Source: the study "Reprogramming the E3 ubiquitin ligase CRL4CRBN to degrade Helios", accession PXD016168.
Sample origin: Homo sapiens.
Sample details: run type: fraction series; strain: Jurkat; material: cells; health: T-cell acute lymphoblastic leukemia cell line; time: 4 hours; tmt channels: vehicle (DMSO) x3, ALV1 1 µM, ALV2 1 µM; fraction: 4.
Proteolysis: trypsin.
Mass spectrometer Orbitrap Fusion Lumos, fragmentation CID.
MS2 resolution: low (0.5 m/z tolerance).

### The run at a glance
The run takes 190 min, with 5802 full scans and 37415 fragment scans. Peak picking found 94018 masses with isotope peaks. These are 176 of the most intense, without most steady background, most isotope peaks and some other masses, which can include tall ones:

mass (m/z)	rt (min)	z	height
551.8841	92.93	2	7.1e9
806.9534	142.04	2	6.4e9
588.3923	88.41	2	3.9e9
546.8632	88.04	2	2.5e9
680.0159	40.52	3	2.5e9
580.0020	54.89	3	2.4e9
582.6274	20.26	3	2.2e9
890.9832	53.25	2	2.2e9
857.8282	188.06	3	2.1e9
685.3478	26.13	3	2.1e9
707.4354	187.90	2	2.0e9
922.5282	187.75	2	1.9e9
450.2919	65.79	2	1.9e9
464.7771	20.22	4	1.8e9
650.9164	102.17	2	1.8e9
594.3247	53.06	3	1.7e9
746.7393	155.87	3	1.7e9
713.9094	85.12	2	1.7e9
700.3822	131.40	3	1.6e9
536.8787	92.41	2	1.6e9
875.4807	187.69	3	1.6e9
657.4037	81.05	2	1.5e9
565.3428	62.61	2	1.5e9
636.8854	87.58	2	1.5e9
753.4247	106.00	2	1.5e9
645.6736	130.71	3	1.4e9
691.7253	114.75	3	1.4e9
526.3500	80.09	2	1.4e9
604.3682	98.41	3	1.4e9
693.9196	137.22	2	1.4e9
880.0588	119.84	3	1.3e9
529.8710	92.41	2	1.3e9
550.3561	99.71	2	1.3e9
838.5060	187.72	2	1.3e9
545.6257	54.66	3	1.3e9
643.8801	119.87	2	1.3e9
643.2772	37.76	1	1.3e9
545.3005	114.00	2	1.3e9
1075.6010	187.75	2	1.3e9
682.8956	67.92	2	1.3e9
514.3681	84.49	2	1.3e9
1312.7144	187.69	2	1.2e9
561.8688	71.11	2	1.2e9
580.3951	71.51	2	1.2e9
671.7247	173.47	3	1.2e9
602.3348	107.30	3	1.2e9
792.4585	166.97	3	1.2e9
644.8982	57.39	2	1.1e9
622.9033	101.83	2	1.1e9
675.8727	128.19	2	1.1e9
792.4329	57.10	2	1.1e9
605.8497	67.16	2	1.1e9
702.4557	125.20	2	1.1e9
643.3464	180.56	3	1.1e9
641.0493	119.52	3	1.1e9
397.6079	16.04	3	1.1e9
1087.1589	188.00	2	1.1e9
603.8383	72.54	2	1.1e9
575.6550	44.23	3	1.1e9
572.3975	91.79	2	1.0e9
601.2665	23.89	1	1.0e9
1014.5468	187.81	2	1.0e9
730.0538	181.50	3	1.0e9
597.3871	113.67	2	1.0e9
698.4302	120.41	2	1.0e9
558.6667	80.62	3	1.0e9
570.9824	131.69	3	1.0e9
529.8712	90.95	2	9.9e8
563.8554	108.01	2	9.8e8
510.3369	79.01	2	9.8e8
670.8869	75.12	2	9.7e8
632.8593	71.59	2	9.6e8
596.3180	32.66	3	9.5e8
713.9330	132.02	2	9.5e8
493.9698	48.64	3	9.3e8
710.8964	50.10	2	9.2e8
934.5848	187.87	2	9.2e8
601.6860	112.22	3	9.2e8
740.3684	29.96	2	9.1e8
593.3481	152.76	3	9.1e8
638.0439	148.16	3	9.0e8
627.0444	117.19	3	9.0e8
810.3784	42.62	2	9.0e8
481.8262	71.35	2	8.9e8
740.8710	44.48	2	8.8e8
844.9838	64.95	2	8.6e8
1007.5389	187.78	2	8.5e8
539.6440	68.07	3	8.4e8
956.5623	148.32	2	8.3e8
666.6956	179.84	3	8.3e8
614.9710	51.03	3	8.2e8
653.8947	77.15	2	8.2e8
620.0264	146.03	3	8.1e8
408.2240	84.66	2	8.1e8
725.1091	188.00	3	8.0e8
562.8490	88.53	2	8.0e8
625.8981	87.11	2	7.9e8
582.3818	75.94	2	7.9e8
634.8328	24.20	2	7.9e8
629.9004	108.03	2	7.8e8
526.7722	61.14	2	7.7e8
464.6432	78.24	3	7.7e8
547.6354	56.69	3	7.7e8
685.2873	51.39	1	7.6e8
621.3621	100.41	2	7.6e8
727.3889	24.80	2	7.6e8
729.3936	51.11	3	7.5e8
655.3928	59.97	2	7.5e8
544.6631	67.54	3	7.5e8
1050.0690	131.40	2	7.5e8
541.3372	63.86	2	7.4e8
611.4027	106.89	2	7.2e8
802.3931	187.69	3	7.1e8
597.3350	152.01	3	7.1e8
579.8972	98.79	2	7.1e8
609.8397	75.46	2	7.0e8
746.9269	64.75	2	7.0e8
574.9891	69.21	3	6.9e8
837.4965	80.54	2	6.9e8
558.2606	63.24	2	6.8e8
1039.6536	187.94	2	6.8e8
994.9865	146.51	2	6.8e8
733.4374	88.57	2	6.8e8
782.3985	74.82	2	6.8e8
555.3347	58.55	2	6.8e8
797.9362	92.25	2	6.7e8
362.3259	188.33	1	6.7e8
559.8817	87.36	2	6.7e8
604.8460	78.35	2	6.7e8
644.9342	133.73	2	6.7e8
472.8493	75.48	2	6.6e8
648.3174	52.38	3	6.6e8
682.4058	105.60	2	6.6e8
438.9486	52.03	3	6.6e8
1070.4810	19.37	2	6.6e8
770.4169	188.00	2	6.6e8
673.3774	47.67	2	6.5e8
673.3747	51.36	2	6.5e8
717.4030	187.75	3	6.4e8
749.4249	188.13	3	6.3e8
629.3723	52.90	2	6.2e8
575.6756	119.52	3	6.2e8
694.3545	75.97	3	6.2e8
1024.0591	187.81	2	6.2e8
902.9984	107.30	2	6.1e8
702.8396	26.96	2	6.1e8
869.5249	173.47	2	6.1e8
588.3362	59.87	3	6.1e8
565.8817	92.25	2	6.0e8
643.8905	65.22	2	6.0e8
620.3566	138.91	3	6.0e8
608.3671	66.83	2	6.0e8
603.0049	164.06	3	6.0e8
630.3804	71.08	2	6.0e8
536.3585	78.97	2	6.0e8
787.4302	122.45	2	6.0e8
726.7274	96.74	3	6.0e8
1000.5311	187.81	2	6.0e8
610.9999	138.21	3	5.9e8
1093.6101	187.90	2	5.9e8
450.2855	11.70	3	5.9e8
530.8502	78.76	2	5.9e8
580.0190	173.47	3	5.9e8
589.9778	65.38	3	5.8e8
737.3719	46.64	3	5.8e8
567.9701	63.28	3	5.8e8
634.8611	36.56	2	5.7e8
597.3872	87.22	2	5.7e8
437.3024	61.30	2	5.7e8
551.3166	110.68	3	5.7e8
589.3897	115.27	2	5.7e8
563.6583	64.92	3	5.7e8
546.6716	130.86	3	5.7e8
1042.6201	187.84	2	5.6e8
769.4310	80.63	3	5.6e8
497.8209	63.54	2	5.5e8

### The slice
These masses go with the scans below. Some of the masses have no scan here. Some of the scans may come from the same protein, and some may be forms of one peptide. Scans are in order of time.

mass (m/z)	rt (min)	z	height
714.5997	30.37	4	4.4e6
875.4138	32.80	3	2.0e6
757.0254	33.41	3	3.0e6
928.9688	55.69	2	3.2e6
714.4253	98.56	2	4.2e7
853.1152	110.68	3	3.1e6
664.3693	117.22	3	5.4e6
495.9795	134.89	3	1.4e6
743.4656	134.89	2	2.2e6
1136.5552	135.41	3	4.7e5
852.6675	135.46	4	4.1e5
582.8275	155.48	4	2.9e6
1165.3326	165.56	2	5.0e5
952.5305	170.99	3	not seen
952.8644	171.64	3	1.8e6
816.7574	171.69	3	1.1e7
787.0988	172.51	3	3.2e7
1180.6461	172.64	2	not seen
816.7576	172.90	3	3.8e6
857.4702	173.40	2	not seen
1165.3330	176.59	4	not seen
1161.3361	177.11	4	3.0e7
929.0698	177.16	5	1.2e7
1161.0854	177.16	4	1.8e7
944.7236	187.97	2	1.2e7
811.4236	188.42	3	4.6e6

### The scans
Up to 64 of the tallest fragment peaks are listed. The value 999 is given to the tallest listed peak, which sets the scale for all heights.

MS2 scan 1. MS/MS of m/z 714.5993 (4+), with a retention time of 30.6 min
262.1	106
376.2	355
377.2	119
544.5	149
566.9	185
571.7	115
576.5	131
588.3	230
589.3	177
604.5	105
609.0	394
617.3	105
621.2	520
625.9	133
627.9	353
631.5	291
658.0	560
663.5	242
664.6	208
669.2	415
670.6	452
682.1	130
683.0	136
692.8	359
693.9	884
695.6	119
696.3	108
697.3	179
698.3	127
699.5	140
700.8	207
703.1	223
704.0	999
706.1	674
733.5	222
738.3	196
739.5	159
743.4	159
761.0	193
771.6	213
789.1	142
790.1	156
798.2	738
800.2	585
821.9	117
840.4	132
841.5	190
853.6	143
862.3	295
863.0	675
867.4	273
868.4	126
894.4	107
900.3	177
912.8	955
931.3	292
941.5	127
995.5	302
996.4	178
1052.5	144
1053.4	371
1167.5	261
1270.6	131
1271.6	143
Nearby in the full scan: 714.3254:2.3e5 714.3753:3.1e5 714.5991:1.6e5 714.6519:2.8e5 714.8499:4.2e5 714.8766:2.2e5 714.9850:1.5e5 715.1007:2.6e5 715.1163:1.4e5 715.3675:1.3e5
Annotated peaks:
mz,ion
376.2,y1
576.5,y3
604.5,y8²⁺
669.2,y9²⁺
733.5,y10²⁺
798.2,y11²⁺
862.3,y12²⁺
931.3,y13²⁺
621.2,y13³⁺
738.3,b4
867.4,b5
995.5,b6
566.9,b7²⁺
631.5,b8²⁺
853.6,y5 or y12-H2O²⁺
377.2,y1 M+1
868.4,b5 M+1
996.4,b6 M+1
Proposed sequence: (+229.16)-YSEEEQHEEEERPTNYSIK(+229.16)
Certainty: 0.99

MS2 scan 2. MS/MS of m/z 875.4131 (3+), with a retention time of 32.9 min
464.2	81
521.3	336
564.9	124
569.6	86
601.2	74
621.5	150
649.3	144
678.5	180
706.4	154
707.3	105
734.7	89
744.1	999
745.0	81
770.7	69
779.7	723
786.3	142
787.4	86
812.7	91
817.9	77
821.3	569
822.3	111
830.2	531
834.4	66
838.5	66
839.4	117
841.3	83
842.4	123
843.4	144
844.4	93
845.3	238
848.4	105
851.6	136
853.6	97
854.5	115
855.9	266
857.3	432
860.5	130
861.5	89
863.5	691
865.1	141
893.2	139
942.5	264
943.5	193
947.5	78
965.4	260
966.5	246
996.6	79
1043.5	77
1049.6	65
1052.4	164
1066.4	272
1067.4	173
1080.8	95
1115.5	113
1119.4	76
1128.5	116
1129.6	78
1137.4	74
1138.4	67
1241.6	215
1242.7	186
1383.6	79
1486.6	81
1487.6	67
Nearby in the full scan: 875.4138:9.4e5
Annotated peaks:
mz,ion
464.2,y4
521.3,y5
649.3,y6
706.4,y7
821.3,y8
965.4,y10
1066.4,y11
1137.4,y12
569.6,y12²⁺
812.7,y16²⁺
841.3,y17²⁺
601.2,b3
786.3,b5
843.4,b6
942.5,b7
1128.5,b9
564.9,b9²⁺
1241.6,b10
1486.6,b12
744.1,b12²⁺
779.7,b13²⁺
830.2,b14²⁺
1052.4,b19²⁺
1080.8,b20²⁺
947.5,y10-H2O
787.4,b5 M+1
822.3,y8 M+1
844.4,b6 M+1
943.5,b7 M+1
1067.4,y11 M+1
1129.6,b9 M+1
1138.4,y12 M+1
1242.7,b10 M+1
1487.6,b12 M+1
Proposed sequence: (+229.16)-QNEGQGVGEINMATSGN(+0.98)GQGSTTR selected as M+1
Certainty: 0.90

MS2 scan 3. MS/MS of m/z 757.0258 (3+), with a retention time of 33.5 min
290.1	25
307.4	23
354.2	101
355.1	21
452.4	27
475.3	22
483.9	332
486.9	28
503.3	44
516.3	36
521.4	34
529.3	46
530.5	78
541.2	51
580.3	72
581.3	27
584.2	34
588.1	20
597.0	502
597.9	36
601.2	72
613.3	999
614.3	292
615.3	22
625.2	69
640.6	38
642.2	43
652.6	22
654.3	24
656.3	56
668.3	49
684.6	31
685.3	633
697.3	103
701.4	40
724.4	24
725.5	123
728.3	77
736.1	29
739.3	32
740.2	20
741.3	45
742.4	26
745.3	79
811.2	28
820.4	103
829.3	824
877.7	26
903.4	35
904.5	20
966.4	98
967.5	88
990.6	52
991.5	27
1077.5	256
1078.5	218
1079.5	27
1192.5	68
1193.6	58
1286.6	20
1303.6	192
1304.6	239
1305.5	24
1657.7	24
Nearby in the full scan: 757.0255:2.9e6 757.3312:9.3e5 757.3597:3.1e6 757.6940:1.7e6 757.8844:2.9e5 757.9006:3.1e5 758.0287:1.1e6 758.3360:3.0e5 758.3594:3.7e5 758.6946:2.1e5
Annotated peaks:
mz,ion
290.1,y2
516.3,y4
613.3,y5
966.4,y8
483.9,y8²⁺
1192.5,y10
597.0,y10²⁺
640.6,y11²⁺
503.3,b2
701.4,b4
903.4,b6
1077.5,b8
1303.6,b10
829.3,b13²⁺
724.4,y6-NH3
475.3,a2
614.3,y5 M+1
904.5,b6 M+1
1078.5,b8 M+1
1193.6,y10 M+1
Proposed sequence: (+229.16)-C(+57.02)LPTSDSSPEPQQPPEDR
Certainty: 0.99

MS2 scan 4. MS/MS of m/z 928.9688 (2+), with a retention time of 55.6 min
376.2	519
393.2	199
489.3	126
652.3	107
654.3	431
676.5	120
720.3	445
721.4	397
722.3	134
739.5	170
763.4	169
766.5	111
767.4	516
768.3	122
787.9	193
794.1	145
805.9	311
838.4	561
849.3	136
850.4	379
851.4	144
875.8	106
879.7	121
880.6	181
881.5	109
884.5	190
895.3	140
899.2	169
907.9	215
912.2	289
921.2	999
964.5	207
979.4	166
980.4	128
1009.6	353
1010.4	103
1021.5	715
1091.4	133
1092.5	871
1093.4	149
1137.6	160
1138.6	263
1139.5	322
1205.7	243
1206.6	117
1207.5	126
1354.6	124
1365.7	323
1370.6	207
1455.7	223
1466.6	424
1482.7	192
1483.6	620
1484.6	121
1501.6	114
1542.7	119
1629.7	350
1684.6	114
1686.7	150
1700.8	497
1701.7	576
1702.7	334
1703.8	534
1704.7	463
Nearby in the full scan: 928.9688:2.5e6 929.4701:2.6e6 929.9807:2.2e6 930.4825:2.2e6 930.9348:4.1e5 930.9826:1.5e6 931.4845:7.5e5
Annotated peaks:
mz,ion
652.3,y3
766.5,y4
879.7,y5
1137.6,y7
720.3,b5
849.3,b6
1091.4,b8
1205.7,b9
376.2,y1 or a2
1206.6,b9 M+1
Proposed sequence: (+229.16)-SSSNDEELNFEK(+229.16)
Certainty: 0.80
Competing matches: something unlisted (prob. 0.20)

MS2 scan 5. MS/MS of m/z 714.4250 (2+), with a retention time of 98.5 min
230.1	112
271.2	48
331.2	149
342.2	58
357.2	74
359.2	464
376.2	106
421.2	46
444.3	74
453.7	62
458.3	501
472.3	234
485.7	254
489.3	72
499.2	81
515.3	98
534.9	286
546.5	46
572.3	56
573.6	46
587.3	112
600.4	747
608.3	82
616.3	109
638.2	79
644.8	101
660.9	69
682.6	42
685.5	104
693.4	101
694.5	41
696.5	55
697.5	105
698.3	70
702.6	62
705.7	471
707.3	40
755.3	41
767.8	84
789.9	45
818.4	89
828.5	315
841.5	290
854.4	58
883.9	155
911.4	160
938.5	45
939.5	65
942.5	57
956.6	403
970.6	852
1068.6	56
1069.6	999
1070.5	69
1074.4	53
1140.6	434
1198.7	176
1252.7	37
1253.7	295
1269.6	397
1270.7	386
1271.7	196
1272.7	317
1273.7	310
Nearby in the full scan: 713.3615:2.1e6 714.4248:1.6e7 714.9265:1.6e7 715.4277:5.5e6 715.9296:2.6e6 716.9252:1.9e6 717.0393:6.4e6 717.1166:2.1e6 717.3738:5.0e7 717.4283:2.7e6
Annotated peaks:
mz,ion
458.3,y4
587.3,y5
828.5,y7
956.6,y8
1069.6,y9
472.3,b2
600.4,b3
841.5,b5
970.6,b6
1140.6,b8
1253.7,b9
271.2,y2-NH3
342.2,y3-NH3
697.5,y6-H2O
938.5,y8-H2O
939.5,y8-NH3
696.5,b4-NH3
331.2,a1
444.3,a2
572.3,a3
685.5,a4
942.5,a6
359.2,y3 or b1
705.7,precursor-H2O²⁺
1070.5,y9 M+1
Proposed sequence: (+229.16)-ELQLQEVALR
Certainty: 0.99

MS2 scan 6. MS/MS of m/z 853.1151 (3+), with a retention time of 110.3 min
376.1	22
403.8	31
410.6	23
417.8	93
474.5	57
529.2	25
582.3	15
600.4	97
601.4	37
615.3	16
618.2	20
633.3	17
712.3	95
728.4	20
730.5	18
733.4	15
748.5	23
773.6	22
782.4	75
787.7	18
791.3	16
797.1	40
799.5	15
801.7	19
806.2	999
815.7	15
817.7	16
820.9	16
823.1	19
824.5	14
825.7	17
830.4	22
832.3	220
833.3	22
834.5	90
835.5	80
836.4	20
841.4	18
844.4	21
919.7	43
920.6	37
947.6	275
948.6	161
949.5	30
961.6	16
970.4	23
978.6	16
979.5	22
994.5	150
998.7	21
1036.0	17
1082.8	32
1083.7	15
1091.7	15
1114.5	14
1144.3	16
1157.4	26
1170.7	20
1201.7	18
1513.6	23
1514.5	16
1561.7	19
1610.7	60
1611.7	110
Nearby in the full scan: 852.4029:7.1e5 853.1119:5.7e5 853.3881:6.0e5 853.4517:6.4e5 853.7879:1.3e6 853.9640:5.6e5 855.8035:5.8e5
Annotated peaks:
mz,ion
832.3,y8
1513.6,y14
1610.7,y15
806.2,y15²⁺
979.5,y18²⁺
529.2,b3
600.4,b4
834.5,b6
417.8,b6²⁺
947.6,b7
474.5,b7²⁺
748.5,y14-H2O²⁺
919.7,a7
601.4,b4 M+1
833.3,y8 M+1
948.6,b7 M+1
1514.5,y14 M+1
Proposed sequence: (+229.16)-VLSAPHLPPSSC(+57.02)SYTISAEGVR
Certainty: 0.99

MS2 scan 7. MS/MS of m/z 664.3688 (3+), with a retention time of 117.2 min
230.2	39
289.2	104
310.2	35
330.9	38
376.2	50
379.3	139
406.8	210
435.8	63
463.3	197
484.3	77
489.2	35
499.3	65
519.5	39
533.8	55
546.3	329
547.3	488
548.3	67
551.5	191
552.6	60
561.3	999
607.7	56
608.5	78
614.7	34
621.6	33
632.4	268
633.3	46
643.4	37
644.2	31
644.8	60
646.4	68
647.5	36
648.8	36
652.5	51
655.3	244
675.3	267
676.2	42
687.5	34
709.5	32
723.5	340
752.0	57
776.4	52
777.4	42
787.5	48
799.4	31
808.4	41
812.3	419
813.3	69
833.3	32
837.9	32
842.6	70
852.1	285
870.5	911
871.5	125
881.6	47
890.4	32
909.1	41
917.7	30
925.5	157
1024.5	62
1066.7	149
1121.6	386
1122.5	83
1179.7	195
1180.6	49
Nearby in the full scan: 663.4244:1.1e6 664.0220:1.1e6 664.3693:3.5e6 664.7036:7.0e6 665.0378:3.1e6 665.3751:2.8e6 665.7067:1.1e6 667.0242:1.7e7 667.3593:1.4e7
Annotated peaks:
mz,ion
289.2,y2
489.2,y4
546.3,y5
675.3,y6
812.3,y7
406.8,y7²⁺
925.5,y8
463.3,y8²⁺
1024.5,y9
1121.6,y10
561.3,y10²⁺
547.3,b3
379.3,b5²⁺
870.5,b6
1066.7,b8
533.8,b8²⁺
1179.7,b9
723.5,b11²⁺
752.0,b12²⁺
787.5,b13²⁺
852.1,b14²⁺
909.1,b15²⁺
632.4,a4
842.6,a6
548.3,b3 M+1
676.2,y6 M+1
813.3,y7 M+1
871.5,b6 M+1
1122.5,y10 M+1
1180.6,b9 M+1
Proposed sequence: (+229.16)-PGYIPIPVLHEGAENR
Certainty: 0.99

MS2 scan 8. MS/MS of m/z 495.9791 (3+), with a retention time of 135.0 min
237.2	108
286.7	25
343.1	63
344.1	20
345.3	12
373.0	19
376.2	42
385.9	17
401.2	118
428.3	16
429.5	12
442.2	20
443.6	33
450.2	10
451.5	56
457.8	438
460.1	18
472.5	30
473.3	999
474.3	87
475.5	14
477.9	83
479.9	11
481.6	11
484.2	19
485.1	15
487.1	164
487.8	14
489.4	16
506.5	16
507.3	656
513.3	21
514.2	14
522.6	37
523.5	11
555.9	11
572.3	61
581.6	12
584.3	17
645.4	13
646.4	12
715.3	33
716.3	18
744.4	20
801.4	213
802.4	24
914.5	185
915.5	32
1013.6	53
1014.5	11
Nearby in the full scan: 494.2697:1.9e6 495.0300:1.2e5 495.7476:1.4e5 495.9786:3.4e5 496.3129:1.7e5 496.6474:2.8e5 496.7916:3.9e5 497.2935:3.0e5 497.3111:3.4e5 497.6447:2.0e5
Annotated peaks:
mz,ion
376.2,y1
473.3,y2
237.2,y2²⁺
286.7,y3²⁺
487.1,y7²⁺
744.4,b5
801.4,b6
401.2,b6²⁺
914.5,b7
457.8,b7²⁺
1013.6,b8
507.3,b8²⁺
477.9,y7-H2O²⁺
474.3,y2 M+1
802.4,b6 M+1
915.5,b7 M+1
1014.5,b8 M+1
Proposed sequence: (+229.16)-INGMVGLVPK(+229.16)
Certainty: 0.99

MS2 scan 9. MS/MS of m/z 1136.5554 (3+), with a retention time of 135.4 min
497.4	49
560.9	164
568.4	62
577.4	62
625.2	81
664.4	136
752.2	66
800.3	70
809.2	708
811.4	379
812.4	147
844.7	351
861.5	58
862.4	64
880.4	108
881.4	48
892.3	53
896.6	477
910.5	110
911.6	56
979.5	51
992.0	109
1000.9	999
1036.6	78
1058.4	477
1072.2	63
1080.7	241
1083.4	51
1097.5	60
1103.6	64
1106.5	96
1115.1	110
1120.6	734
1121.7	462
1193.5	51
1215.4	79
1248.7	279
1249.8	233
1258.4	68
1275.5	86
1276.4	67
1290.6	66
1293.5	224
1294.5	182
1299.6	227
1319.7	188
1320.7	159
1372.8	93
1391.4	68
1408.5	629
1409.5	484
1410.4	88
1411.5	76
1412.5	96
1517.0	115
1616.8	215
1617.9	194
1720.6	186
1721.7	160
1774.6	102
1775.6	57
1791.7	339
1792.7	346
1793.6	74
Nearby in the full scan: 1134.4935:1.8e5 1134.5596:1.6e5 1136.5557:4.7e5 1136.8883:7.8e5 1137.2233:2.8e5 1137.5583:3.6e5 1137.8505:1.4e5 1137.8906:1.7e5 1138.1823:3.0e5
Annotated peaks:
mz,ion
577.4,y3
664.4,y4
811.4,y5
910.5,y6
1120.6,y8
560.9,y8²⁺
1248.7,y9
1319.7,y10
1616.8,y13
809.2,y13²⁺
844.7,y14²⁺
1000.9,y17²⁺
1058.4,y18²⁺
1115.1,y19²⁺
1215.4,y21²⁺
892.3,b8
1293.5,b12
1408.5,b13
1720.6,b16
1791.7,b17
896.6,b17²⁺
1080.7,b21²⁺
1193.5,b23²⁺
1372.8,b26²⁺
1517.0,b29²⁺
1103.6,y8-NH3
1275.5,b12-H2O
1391.4,b13-NH3
1774.6,b17-NH3
992.0,y17-NH3²⁺ or y17-H2O²⁺
812.4,y5 M+1
911.6,y6 M+1
1121.7,y8 M+1
1294.5,b12 M+1
1320.7,y10 M+1
1409.5,b13 M+1
1617.9,y13 M+1
1721.7,b16 M+1
1775.6,b17-NH3 M+1
1792.7,b17 M+1
Proposed sequence: TPSTM(+15.99)ENDSSNLDPSQAPSLAQPLVFSNSK(+229.16)
Certainty: 0.99

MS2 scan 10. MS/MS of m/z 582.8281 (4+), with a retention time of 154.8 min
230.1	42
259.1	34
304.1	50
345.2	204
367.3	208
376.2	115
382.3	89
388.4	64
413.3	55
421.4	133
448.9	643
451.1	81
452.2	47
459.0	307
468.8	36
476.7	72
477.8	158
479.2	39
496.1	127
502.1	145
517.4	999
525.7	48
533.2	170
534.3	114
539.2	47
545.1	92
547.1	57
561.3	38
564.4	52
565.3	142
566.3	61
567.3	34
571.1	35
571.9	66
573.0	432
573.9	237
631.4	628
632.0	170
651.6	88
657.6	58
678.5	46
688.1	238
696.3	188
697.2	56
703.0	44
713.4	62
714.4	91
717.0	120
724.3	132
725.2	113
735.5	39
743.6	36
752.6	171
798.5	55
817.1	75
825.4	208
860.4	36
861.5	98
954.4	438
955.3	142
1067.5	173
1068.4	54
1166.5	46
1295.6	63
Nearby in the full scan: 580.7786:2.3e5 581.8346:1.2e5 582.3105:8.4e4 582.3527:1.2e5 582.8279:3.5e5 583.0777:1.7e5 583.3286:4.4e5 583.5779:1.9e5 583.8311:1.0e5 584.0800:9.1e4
Annotated peaks:
mz,ion
376.2,y1
367.3,y2²⁺
448.9,y3²⁺
517.4,y4²⁺
631.4,y6²⁺
421.4,y6³⁺
688.1,y7²⁺
459.0,y7³⁺
752.6,y8²⁺
502.1,y8³⁺
817.1,y9²⁺
545.1,y9³⁺
565.3,b3
696.3,b4
825.4,b5
954.4,b6
477.8,b6²⁺
1067.5,b7
1166.5,b8
1295.6,b9
717.0,b10²⁺
798.5,b11²⁺
743.6,y8-H2O²⁺
468.8,b6-H2O²⁺
651.6,y12³⁺ or b12³⁺
566.3,b3 M+1
697.2,b4 M+1
955.3,b6 M+1
1068.4,b7 M+1
Proposed sequence: (+229.16)-FSTMEELVEHYK(+229.16)K(+229.16)
Certainty: 0.99

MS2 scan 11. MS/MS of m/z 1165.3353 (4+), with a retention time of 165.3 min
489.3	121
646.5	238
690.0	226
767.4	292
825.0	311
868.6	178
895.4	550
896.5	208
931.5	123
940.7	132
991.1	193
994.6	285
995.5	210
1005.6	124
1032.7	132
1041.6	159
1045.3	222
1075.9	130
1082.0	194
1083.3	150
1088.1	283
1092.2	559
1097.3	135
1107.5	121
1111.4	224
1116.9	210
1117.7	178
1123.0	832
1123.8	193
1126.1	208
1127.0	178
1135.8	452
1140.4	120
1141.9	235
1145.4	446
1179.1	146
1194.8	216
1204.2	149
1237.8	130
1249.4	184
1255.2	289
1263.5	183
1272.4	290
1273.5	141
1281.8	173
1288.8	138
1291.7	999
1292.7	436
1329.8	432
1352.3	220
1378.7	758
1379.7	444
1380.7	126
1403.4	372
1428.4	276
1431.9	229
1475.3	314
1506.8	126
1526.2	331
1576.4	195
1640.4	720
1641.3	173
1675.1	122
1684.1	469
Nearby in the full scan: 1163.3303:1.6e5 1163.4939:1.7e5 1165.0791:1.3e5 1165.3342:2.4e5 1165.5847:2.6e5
Annotated peaks:
mz,ion
489.3,y2
767.4,y4
895.4,y5
994.6,y6
1291.7,y9
646.5,y9²⁺
1378.7,y10
690.0,y10²⁺
1506.8,y11
1288.8,y21²⁺
825.0,b14²⁺
868.6,b15²⁺
940.7,b17²⁺
991.1,b18²⁺
1041.6,b19²⁺
1092.2,b20²⁺
1135.8,b21²⁺
1179.1,b22²⁺
1272.4,b23²⁺
1329.8,b24²⁺
1403.4,b25²⁺
1431.9,b26²⁺
1475.3,b27²⁺
1526.2,b28²⁺
1576.4,b29²⁺
1640.4,b30²⁺
1684.1,b31²⁺
1083.3,b20-H2O²⁺
1194.8,y19²⁺ or y8
896.5,y5 M+1
995.5,y6 M+1
1292.7,y9 M+1
1379.7,y10 M+1
Proposed sequence: (+229.16)-TAQALAQLAAQHSQSGSTTTSSWDM(+15.99)GSTTQSPSLVQYDLK(+229.16) selected as M+1
Certainty: 0.98

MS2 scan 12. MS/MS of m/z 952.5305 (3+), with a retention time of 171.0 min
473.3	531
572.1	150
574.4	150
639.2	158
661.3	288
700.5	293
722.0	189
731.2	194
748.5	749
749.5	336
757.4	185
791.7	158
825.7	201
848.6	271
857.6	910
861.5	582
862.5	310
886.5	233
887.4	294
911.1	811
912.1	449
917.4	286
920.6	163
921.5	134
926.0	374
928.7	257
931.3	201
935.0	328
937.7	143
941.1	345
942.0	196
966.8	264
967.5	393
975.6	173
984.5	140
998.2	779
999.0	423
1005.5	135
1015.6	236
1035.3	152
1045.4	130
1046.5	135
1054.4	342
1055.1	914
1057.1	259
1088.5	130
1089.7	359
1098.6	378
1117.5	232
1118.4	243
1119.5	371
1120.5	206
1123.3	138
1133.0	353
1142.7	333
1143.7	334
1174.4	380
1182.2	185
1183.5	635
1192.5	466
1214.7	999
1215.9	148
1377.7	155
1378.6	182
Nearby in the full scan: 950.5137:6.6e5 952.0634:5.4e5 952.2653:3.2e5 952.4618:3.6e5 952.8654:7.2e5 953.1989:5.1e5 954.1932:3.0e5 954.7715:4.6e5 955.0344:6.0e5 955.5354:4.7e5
Annotated peaks:
mz,ion
473.3,y2
574.4,y3
661.3,y4
748.5,y5
861.5,y6
1142.7,y9
572.1,y9²⁺
1183.5,y20²⁺
887.4,b5
1088.5,b7
700.5,b10²⁺
857.6,b13²⁺
998.2,b16²⁺
1098.6,b18²⁺
1192.5,b20²⁺
848.6,b13-H2O²⁺
749.5,y5 M+1
862.5,y6 M+1
Proposed sequence: (+229.16)-FLHM(+15.99)LSNPVDLSNPAIISSTPK(+229.16)
Certainty: 0.99

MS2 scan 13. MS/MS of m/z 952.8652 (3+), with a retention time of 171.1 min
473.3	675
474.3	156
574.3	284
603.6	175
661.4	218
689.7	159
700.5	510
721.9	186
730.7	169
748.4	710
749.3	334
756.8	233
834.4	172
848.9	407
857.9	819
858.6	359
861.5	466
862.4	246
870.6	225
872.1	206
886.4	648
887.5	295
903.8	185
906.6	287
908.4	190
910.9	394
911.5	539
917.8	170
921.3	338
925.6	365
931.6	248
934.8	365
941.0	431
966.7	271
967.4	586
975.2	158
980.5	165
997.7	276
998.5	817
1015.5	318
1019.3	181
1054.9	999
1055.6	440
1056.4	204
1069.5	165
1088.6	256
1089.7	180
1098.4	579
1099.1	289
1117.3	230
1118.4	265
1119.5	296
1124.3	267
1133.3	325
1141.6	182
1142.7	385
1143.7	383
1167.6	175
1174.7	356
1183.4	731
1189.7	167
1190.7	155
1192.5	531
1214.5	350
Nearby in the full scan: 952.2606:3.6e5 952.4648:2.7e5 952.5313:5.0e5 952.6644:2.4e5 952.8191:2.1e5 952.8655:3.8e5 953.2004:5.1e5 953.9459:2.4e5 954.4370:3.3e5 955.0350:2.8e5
Annotated peaks:
mz,ion
473.3,y2
574.3,y3
661.4,y4
748.4,y5
861.5,y6
1142.7,y9
1088.6,b7
700.5,b10²⁺
756.8,b11²⁺
857.9,b13²⁺
998.5,b16²⁺
1054.9,b17²⁺
1098.4,b18²⁺
1141.6,b19²⁺
1192.5,b20²⁺
1167.6,b8-H2O
474.3,y2 M+1
749.3,y5 M+1
862.4,y6 M+1
1089.7,b7 M+1
Proposed sequence: (+229.16)-FLHM(+15.99)LSNPVDLSNPAIISSTPK(+229.16) selected as M+1
Certainty: 0.95

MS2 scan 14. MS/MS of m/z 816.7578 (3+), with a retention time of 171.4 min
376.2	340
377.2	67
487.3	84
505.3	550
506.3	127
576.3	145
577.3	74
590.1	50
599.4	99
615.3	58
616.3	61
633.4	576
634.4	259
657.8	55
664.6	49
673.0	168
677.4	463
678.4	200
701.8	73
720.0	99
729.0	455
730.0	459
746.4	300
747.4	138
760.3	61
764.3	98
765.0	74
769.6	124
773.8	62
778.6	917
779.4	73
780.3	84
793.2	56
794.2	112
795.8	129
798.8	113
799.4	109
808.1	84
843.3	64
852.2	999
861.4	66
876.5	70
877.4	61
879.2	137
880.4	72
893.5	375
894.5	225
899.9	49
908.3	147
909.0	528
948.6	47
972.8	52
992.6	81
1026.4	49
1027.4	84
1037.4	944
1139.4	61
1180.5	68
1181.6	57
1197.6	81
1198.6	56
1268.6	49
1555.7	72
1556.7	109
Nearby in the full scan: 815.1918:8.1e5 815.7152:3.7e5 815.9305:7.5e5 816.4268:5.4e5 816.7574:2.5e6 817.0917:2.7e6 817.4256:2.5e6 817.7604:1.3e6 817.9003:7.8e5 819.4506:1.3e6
Annotated peaks:
mz,ion
376.2,y1
505.3,y2
633.4,y3
746.4,y4
893.5,y5
992.6,y6
1268.6,y8
794.2,y11²⁺
576.3,b3
677.4,b4
861.4,b6
948.6,b7
1180.5,b9
729.0,b11²⁺
1555.7,b12
778.6,b12²⁺
852.2,b13²⁺
908.3,b14²⁺
1037.4,b16²⁺
487.3,y2-H2O
615.3,y3-H2O
616.3,y3-NH3
876.5,y5-NH3
720.0,b11-H2O²⁺
769.6,b12-H2O²⁺
377.2,y1 M+1
506.3,y2 M+1
634.4,y3 M+1
678.4,b4 M+1
747.4,y4 M+1
894.5,y5 M+1
1181.6,b9 M+1
Proposed sequence: (+229.16)-QAFTPSSTMM(+15.99)EVFLQEK(+229.16)
Certainty: 0.90
Competing matches: (+229.16)-QAFTPSSTM(+15.99)MEVFLQEK(+229.16) (prob. 0.10)

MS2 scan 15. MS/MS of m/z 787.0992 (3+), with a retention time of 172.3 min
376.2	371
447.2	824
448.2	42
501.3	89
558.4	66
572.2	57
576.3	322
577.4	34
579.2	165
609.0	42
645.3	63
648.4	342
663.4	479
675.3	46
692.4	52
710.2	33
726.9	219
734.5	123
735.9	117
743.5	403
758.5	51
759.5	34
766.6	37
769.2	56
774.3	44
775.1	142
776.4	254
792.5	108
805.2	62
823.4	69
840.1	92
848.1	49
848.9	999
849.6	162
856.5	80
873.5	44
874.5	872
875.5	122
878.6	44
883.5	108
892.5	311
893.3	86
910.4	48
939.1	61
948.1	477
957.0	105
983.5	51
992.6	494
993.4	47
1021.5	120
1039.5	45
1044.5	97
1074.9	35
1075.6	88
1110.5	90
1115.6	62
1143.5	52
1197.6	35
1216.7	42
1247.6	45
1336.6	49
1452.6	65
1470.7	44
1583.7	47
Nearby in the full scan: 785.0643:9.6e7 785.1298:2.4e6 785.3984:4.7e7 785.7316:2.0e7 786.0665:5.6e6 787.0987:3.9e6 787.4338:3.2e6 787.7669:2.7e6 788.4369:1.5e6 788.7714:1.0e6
Annotated peaks:
mz,ion
376.2,y1
447.2,y2
576.3,y3
663.4,y4
776.4,y5
743.5,y12²⁺
501.3,b3
648.4,b4
874.5,b6
1197.6,b9
1470.7,b12
735.9,b12²⁺
1583.7,b13
792.5,b13²⁺
848.9,b14²⁺
892.5,b15²⁺
992.6,b17²⁺
558.4,y3-H2O
645.3,y4-H2O
758.5,y5-H2O
734.5,y12-H2O²⁺
1452.6,b12-H2O
726.9,b12-H2O²⁺
840.1,b14-H2O²⁺
883.5,b15-H2O²⁺
948.1,b16-H2O²⁺
983.5,b17-H2O²⁺
856.5,y14²⁺ or b6-H2O
448.2,y2 M+1
577.4,y3 M+1
875.5,b6 M+1
Proposed sequence: (+229.16)-LSAFPEPPEDGTLLSEAK(+229.16)
Certainty: 0.99

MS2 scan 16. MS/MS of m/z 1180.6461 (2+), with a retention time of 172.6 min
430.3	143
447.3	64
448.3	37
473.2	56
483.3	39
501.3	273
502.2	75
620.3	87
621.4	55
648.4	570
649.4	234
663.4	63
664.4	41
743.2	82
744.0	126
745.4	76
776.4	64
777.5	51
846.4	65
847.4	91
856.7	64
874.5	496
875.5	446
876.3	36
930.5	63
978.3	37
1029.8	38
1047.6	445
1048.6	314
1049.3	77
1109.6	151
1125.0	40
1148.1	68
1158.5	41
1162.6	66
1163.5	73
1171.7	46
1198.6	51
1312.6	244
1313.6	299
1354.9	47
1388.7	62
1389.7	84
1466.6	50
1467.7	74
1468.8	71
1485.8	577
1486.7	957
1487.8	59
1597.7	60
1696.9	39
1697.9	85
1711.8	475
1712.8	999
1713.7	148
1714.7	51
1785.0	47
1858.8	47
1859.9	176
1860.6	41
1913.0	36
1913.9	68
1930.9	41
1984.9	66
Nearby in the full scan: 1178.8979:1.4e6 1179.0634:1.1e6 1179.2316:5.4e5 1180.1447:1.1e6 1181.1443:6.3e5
Annotated peaks:
mz,ion
447.3,y2
663.4,y4
776.4,y5
1047.6,y8
1162.6,y9
1388.7,y11
1485.8,y12
743.2,y12²⁺
1711.8,y14
1858.8,y15
430.3,b2
501.3,b3
648.4,b4
745.4,b5
874.5,b6
1312.6,b10
1696.9,b14
1467.7,y12-H2O
847.4,y14-H2O²⁺
483.3,b3-H2O
473.2,a3
620.3,a4
846.4,a6
502.2,b3 M+1
649.4,b4 M+1
1048.6,y8 M+1
Proposed sequence: (+229.16)-LSAFPEPPEDGTLLSEAK(+229.16) selected as M+1
Certainty: 0.99

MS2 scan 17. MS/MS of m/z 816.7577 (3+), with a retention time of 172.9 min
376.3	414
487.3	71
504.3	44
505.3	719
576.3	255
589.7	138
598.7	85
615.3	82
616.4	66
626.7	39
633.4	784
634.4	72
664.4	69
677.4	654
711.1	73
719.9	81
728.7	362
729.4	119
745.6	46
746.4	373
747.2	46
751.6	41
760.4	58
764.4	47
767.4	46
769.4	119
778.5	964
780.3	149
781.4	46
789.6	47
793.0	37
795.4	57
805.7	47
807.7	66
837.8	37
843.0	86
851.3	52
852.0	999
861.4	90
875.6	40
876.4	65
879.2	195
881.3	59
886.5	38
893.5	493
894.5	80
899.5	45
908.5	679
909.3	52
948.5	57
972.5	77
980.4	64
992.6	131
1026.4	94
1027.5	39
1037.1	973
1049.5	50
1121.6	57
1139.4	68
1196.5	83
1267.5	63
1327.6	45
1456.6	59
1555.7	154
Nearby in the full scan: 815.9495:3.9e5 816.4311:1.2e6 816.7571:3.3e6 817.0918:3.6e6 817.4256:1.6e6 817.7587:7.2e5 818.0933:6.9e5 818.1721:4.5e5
The same precursor as scan 14. A modification may sit on another residue here, which would move the fragments between the two sites. Shared peaks include scan 14's b14²⁺, b16²⁺, y1, y2, y3, y4, y5 and y6.
Annotated peaks:
mz,ion
376.3,y1
505.3,y2
633.4,y3
746.4,y4
893.5,y5
992.6,y6
1121.6,y7
886.5,y13²⁺
576.3,b3
677.4,b4
861.4,b6
948.5,b7
1049.5,b8
1196.5,b9
598.7,b9²⁺
1327.6,b10
664.4,b10²⁺
1456.6,b11
728.7,b11²⁺
1555.7,b12
778.5,b12²⁺
852.0,b13²⁺
908.5,b14²⁺
972.5,b15²⁺
1037.1,b16²⁺
487.3,y2-H2O
615.3,y3-H2O
729.4,y4-NH3
875.6,y5-H2O
876.4,y5-NH3
589.7,b9-H2O²⁺
719.9,b11-H2O²⁺
769.4,b12-H2O²⁺
843.0,b13-H2O²⁺
899.5,b14-H2O²⁺
634.4,y3 M+1
747.2,y4 M+1
894.5,y5 M+1
Proposed sequence: (+229.16)-QAFTPSSTM(+15.99)MEVFLQEK(+229.16)
Certainty: 0.95

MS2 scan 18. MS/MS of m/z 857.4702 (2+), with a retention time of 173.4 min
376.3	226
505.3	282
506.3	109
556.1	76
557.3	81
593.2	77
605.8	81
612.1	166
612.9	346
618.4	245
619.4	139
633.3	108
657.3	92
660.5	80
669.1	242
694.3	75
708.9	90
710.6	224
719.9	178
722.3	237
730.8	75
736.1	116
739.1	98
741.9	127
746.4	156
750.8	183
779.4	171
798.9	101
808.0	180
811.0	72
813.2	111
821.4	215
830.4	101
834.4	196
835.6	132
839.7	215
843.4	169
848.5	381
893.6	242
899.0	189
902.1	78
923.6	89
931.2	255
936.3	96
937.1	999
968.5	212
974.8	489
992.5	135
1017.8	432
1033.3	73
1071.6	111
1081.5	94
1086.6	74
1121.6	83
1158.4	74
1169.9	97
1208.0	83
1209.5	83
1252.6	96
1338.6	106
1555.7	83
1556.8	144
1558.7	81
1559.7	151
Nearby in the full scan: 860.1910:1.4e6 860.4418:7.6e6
Relative to scan 17, this peptide measures about 734.33 Da lighter. The peaks in common include scan 17's y1, y2, y3, y4, y5, y6 and y7. Shifted by that mass: scan 17's b10 to 593.2 (b3 here), b11 to 722.3 (b4 here), b12 to 821.4 (b5 here).
Annotated peaks:
mz,ion
376.3,y1
505.3,y2
633.3,y3
746.4,y4
893.6,y5
992.5,y6
1121.6,y7
1252.6,y8
593.2,b3
722.3,b4
821.4,b5
968.5,b6
1081.5,b7
1338.6,b9
694.3,a4
848.5,precursor-H2O²⁺
506.3,y2 M+1
Proposed sequence: (+229.16)-TMMEVFLQEK(+229.16)
Certainty: 0.99

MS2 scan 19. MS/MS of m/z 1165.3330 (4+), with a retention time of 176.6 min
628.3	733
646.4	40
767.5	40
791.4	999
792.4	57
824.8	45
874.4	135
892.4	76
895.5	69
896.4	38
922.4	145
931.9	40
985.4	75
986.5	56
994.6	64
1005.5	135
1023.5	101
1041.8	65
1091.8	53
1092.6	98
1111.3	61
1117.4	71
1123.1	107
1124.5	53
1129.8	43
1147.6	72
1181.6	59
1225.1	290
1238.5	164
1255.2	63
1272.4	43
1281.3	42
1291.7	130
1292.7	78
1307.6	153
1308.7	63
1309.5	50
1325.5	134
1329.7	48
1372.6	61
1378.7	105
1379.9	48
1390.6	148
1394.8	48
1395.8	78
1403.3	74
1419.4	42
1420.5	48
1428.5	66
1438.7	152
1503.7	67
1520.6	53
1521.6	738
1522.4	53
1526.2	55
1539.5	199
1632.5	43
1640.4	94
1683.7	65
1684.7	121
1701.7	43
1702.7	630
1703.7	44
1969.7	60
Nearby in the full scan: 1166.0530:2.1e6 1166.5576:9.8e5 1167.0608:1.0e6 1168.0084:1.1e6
Annotated peaks:
mz,ion
994.6,y6
1291.7,y9
646.4,y9²⁺
1378.7,y10
1238.5,y20²⁺
1041.8,b19²⁺
1092.6,b20²⁺
1272.4,b23²⁺
1329.7,b24²⁺
1403.3,b25²⁺
1640.4,b30²⁺
1683.7,b31²⁺
1292.7,y9 M+1
1379.9,y10 M+1
Proposed sequence: (+229.16)-TAQALAQLAAQHSQSGSTTTSSWDM(+15.99)GSTTQSPSLVQYDLK(+229.16) selected as M+1
Certainty: 0.85
Competing matches: something unlisted (prob. 0.15)

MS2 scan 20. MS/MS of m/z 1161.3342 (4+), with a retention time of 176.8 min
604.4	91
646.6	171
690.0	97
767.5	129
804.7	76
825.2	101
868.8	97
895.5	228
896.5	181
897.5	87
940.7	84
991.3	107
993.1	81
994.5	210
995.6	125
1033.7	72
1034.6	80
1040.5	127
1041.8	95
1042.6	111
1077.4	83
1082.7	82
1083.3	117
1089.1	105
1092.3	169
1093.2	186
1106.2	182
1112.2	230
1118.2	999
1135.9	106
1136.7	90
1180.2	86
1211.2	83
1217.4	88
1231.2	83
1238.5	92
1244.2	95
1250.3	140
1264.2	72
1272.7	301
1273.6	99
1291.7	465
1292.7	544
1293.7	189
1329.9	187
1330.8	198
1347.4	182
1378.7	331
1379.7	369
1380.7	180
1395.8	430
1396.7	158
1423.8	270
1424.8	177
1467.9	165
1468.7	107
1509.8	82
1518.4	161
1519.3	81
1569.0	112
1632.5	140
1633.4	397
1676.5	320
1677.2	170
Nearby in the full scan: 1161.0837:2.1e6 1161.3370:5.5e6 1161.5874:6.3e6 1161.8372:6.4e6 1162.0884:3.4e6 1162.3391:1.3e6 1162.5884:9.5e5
Annotated peaks:
mz,ion
604.4,y3
767.5,y4
895.5,y5
994.5,y6
1291.7,y9
646.6,y9²⁺
1378.7,y10
690.0,y10²⁺
804.7,y12²⁺
1272.7,b23²⁺
1395.8,b25²⁺
1467.9,b27²⁺
1518.4,b28²⁺
1569.0,b29²⁺
1676.5,b31²⁺
995.6,y6 M+1
Proposed sequence: (+229.16)-TAQALAQLAAQHSQ(+0.98)SGSTTTSSWDMGSTTQSPSLVQYDLK(+229.16)
Certainty: 0.25
Competing matches: (+229.16)-TAQALAQLAAQ(+0.98)HSQSGSTTTSSWDMGSTTQSPSLVQYDLK(+229.16) (prob. 0.25); (+229.16)-TAQALAQ(+0.98)LAAQHSQSGSTTTSSWDMGSTTQSPSLVQYDLK(+229.16) (prob. 0.20); (+229.16)-TAQ(+0.98)ALAQLAAQHSQSGSTTTSSWDMGSTTQSPSLVQYDLK(+229.16) (prob. 0.15); something unlisted (prob. 0.15)

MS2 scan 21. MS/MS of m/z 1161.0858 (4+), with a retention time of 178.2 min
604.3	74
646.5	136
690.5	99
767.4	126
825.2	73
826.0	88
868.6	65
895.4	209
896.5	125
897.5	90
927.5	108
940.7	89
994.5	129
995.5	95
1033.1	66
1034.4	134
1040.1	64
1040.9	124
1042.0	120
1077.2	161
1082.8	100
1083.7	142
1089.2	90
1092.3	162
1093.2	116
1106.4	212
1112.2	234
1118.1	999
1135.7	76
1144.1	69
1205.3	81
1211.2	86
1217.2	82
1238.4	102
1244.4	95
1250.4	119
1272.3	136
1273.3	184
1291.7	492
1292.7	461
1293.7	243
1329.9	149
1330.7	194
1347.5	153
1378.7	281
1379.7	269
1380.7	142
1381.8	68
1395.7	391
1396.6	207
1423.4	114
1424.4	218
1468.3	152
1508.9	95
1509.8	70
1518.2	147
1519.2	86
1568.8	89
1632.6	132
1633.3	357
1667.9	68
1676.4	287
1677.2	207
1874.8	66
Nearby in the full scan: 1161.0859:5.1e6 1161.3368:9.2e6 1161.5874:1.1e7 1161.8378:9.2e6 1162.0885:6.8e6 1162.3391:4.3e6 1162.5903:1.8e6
Annotated peaks:
mz,ion
604.3,y3
767.4,y4
895.4,y5
994.5,y6
1291.7,y9
646.5,y9²⁺
1378.7,y10
825.2,b14²⁺
868.6,b15²⁺
940.7,b17²⁺
1092.3,b20²⁺
1135.7,b21²⁺
1272.3,b23²⁺
1329.9,b24²⁺
1518.2,b28²⁺
1632.6,b30²⁺
1508.9,b28-H2O²⁺
995.5,y6 M+1
1292.7,y9 M+1
1379.7,y10 M+1
Proposed sequence: (+229.16)-TAQALAQLAAQHSQSGSTTTSSWDMGSTTQSPSLVQYDLK(+229.16)
Certainty: 0.90

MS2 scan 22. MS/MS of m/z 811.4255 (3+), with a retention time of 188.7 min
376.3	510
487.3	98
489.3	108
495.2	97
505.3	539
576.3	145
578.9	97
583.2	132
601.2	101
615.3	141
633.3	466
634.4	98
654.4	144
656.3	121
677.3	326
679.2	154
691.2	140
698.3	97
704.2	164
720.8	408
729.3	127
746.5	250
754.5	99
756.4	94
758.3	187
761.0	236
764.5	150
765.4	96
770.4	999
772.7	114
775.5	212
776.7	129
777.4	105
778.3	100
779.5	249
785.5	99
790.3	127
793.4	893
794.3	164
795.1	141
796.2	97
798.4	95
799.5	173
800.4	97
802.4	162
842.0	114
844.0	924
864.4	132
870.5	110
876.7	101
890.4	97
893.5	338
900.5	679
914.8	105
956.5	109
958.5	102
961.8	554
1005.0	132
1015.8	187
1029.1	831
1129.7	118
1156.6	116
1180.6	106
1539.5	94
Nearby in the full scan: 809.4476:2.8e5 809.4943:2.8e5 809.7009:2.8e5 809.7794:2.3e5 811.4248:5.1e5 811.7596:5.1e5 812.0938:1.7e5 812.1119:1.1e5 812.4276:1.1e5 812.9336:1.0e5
Relative to scan 17, this peptide measures about 16.00 Da lighter. The peaks in common include that scan's b3, b4, y1, y2, y3, y4 and y5. Shifted by that mass, divided by the ion's charge: that scan's b9 to 1180.6, b10²⁺ to 656.3, b11²⁺ to 720.8, b12²⁺ to 770.4, b13²⁺ to 844.0.
Annotated peaks:
mz,ion
376.3,y1
505.3,y2
633.3,y3
746.5,y4
893.5,y5
576.3,b3
677.3,b4
1180.6,b9
656.3,b10²⁺
720.8,b11²⁺
770.4,b12²⁺
844.0,b13²⁺
900.5,b14²⁺
1029.1,b16²⁺
487.3,y2-H2O
615.3,y3-H2O
777.4,y11-H2O²⁺
756.4,b5-H2O
634.4,y3 M+1
Proposed sequence: (+229.16)-QAFTPSSTMMEVFLQEK(+229.16)
Certainty: 0.99

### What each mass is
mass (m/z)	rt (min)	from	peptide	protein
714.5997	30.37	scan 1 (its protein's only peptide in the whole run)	(+229.16)-YSEEEQHEEEERPTNYSIK(+229.16)	APC (rests on one peptide)
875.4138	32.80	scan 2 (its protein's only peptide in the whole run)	(+229.16)-QNEGQGVGEINMATSGN(+0.98)GQGSTTR selected as M+1	APC (rests on one peptide)
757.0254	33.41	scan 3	(+229.16)-C(+57.02)LPTSDSSPEPQQPPEDR	CEP131
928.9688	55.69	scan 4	(+229.16)-SSSNDEELNFEK(+229.16) (uncertain)	NCK1, if the peptide is right
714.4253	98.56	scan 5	(+229.16)-ELQLQEVALR	DCAF1
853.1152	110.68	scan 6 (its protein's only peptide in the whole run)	(+229.16)-VLSAPHLPPSSC(+57.02)SYTISAEGVR	XRCC3 (rests on one peptide)
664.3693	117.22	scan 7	(+229.16)-PGYIPIPVLHEGAENR	BAG3
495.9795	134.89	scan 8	(+229.16)-INGMVGLVPK(+229.16)	NCK1
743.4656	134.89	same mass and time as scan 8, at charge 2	(+229.16)-INGMVGLVPK(+229.16)	NCK1
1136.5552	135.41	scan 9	TPSTM(+15.99)ENDSSNLDPSQAPSLAQPLVFSNSK(+229.16)	UBAP2L
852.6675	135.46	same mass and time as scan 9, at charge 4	TPSTM(+15.99)ENDSSNLDPSQAPSLAQPLVFSNSK(+229.16)	UBAP2L
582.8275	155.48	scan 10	(+229.16)-FSTMEELVEHYK(+229.16)K(+229.16)	NCK1
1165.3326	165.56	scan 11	(+229.16)-TAQALAQLAAQHSQSGSTTTSSWDM(+15.99)GSTTQSPSLVQYDLK(+229.16) selected as M+1	UBAP2L
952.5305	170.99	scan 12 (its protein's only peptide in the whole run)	(+229.16)-FLHM(+15.99)LSNPVDLSNPAIISSTPK(+229.16)	RALGAPB (rests on one peptide)
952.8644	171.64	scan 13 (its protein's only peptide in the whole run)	(+229.16)-FLHM(+15.99)LSNPVDLSNPAIISSTPK(+229.16) selected as M+1	RALGAPB (rests on one peptide)
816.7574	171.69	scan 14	(+229.16)-QAFTPSSTMM(+15.99)EVFLQEK(+229.16) (site uncertain)	UBAP2L
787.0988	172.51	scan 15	(+229.16)-LSAFPEPPEDGTLLSEAK(+229.16)	CEP131
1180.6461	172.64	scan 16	(+229.16)-LSAFPEPPEDGTLLSEAK(+229.16) selected as M+1	CEP131
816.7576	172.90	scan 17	(+229.16)-QAFTPSSTM(+15.99)MEVFLQEK(+229.16)	UBAP2L
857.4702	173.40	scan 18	(+229.16)-TMMEVFLQEK(+229.16)	UBAP2L
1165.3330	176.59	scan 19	(+229.16)-TAQALAQLAAQHSQSGSTTTSSWDM(+15.99)GSTTQSPSLVQYDLK(+229.16) selected as M+1	UBAP2L
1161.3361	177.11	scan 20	(+229.16)-TAQALAQLAAQHSQ(+0.98)SGSTTTSSWDMGSTTQSPSLVQYDLK(+229.16) (site uncertain)	UBAP2L
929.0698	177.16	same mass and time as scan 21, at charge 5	(+229.16)-TAQALAQLAAQHSQSGSTTTSSWDMGSTTQSPSLVQYDLK(+229.16)	UBAP2L
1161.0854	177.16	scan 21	(+229.16)-TAQALAQLAAQHSQSGSTTTSSWDMGSTTQSPSLVQYDLK(+229.16)	UBAP2L
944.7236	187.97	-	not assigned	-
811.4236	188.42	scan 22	(+229.16)-QAFTPSSTMMEVFLQEK(+229.16)	UBAP2L

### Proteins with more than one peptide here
- Scans 1 and 2: 2 peptides of Adenomatous polyposis coli protein (APC, P25054). These scans cover residues 260-283 and 1147-1165 of its 2843 residues.
- Scans 3, 15 and 16: 2 peptides of Centrosomal protein of 131 kDa (CEP131, Q9UPN4). These scans cover residues 410-427 and 511-528 of its 1083 residues.
- Scans 8 and 10: 2 peptides of SH2/SH3 adapter protein NCK1 (NCK1, P16333). These scans cover residues 235-244 and 346-358 of its 377 residues. Scan 4 may belong here too.
- Scans 9, 11, 14, 17, 18, 19, 20, 21 and 22: 4 peptides of Ubiquitin-associated protein 2-like (UBAP2L, Q14157). These scans cover residues 291-320, 368-407 and 422-438 of its 1087 residues.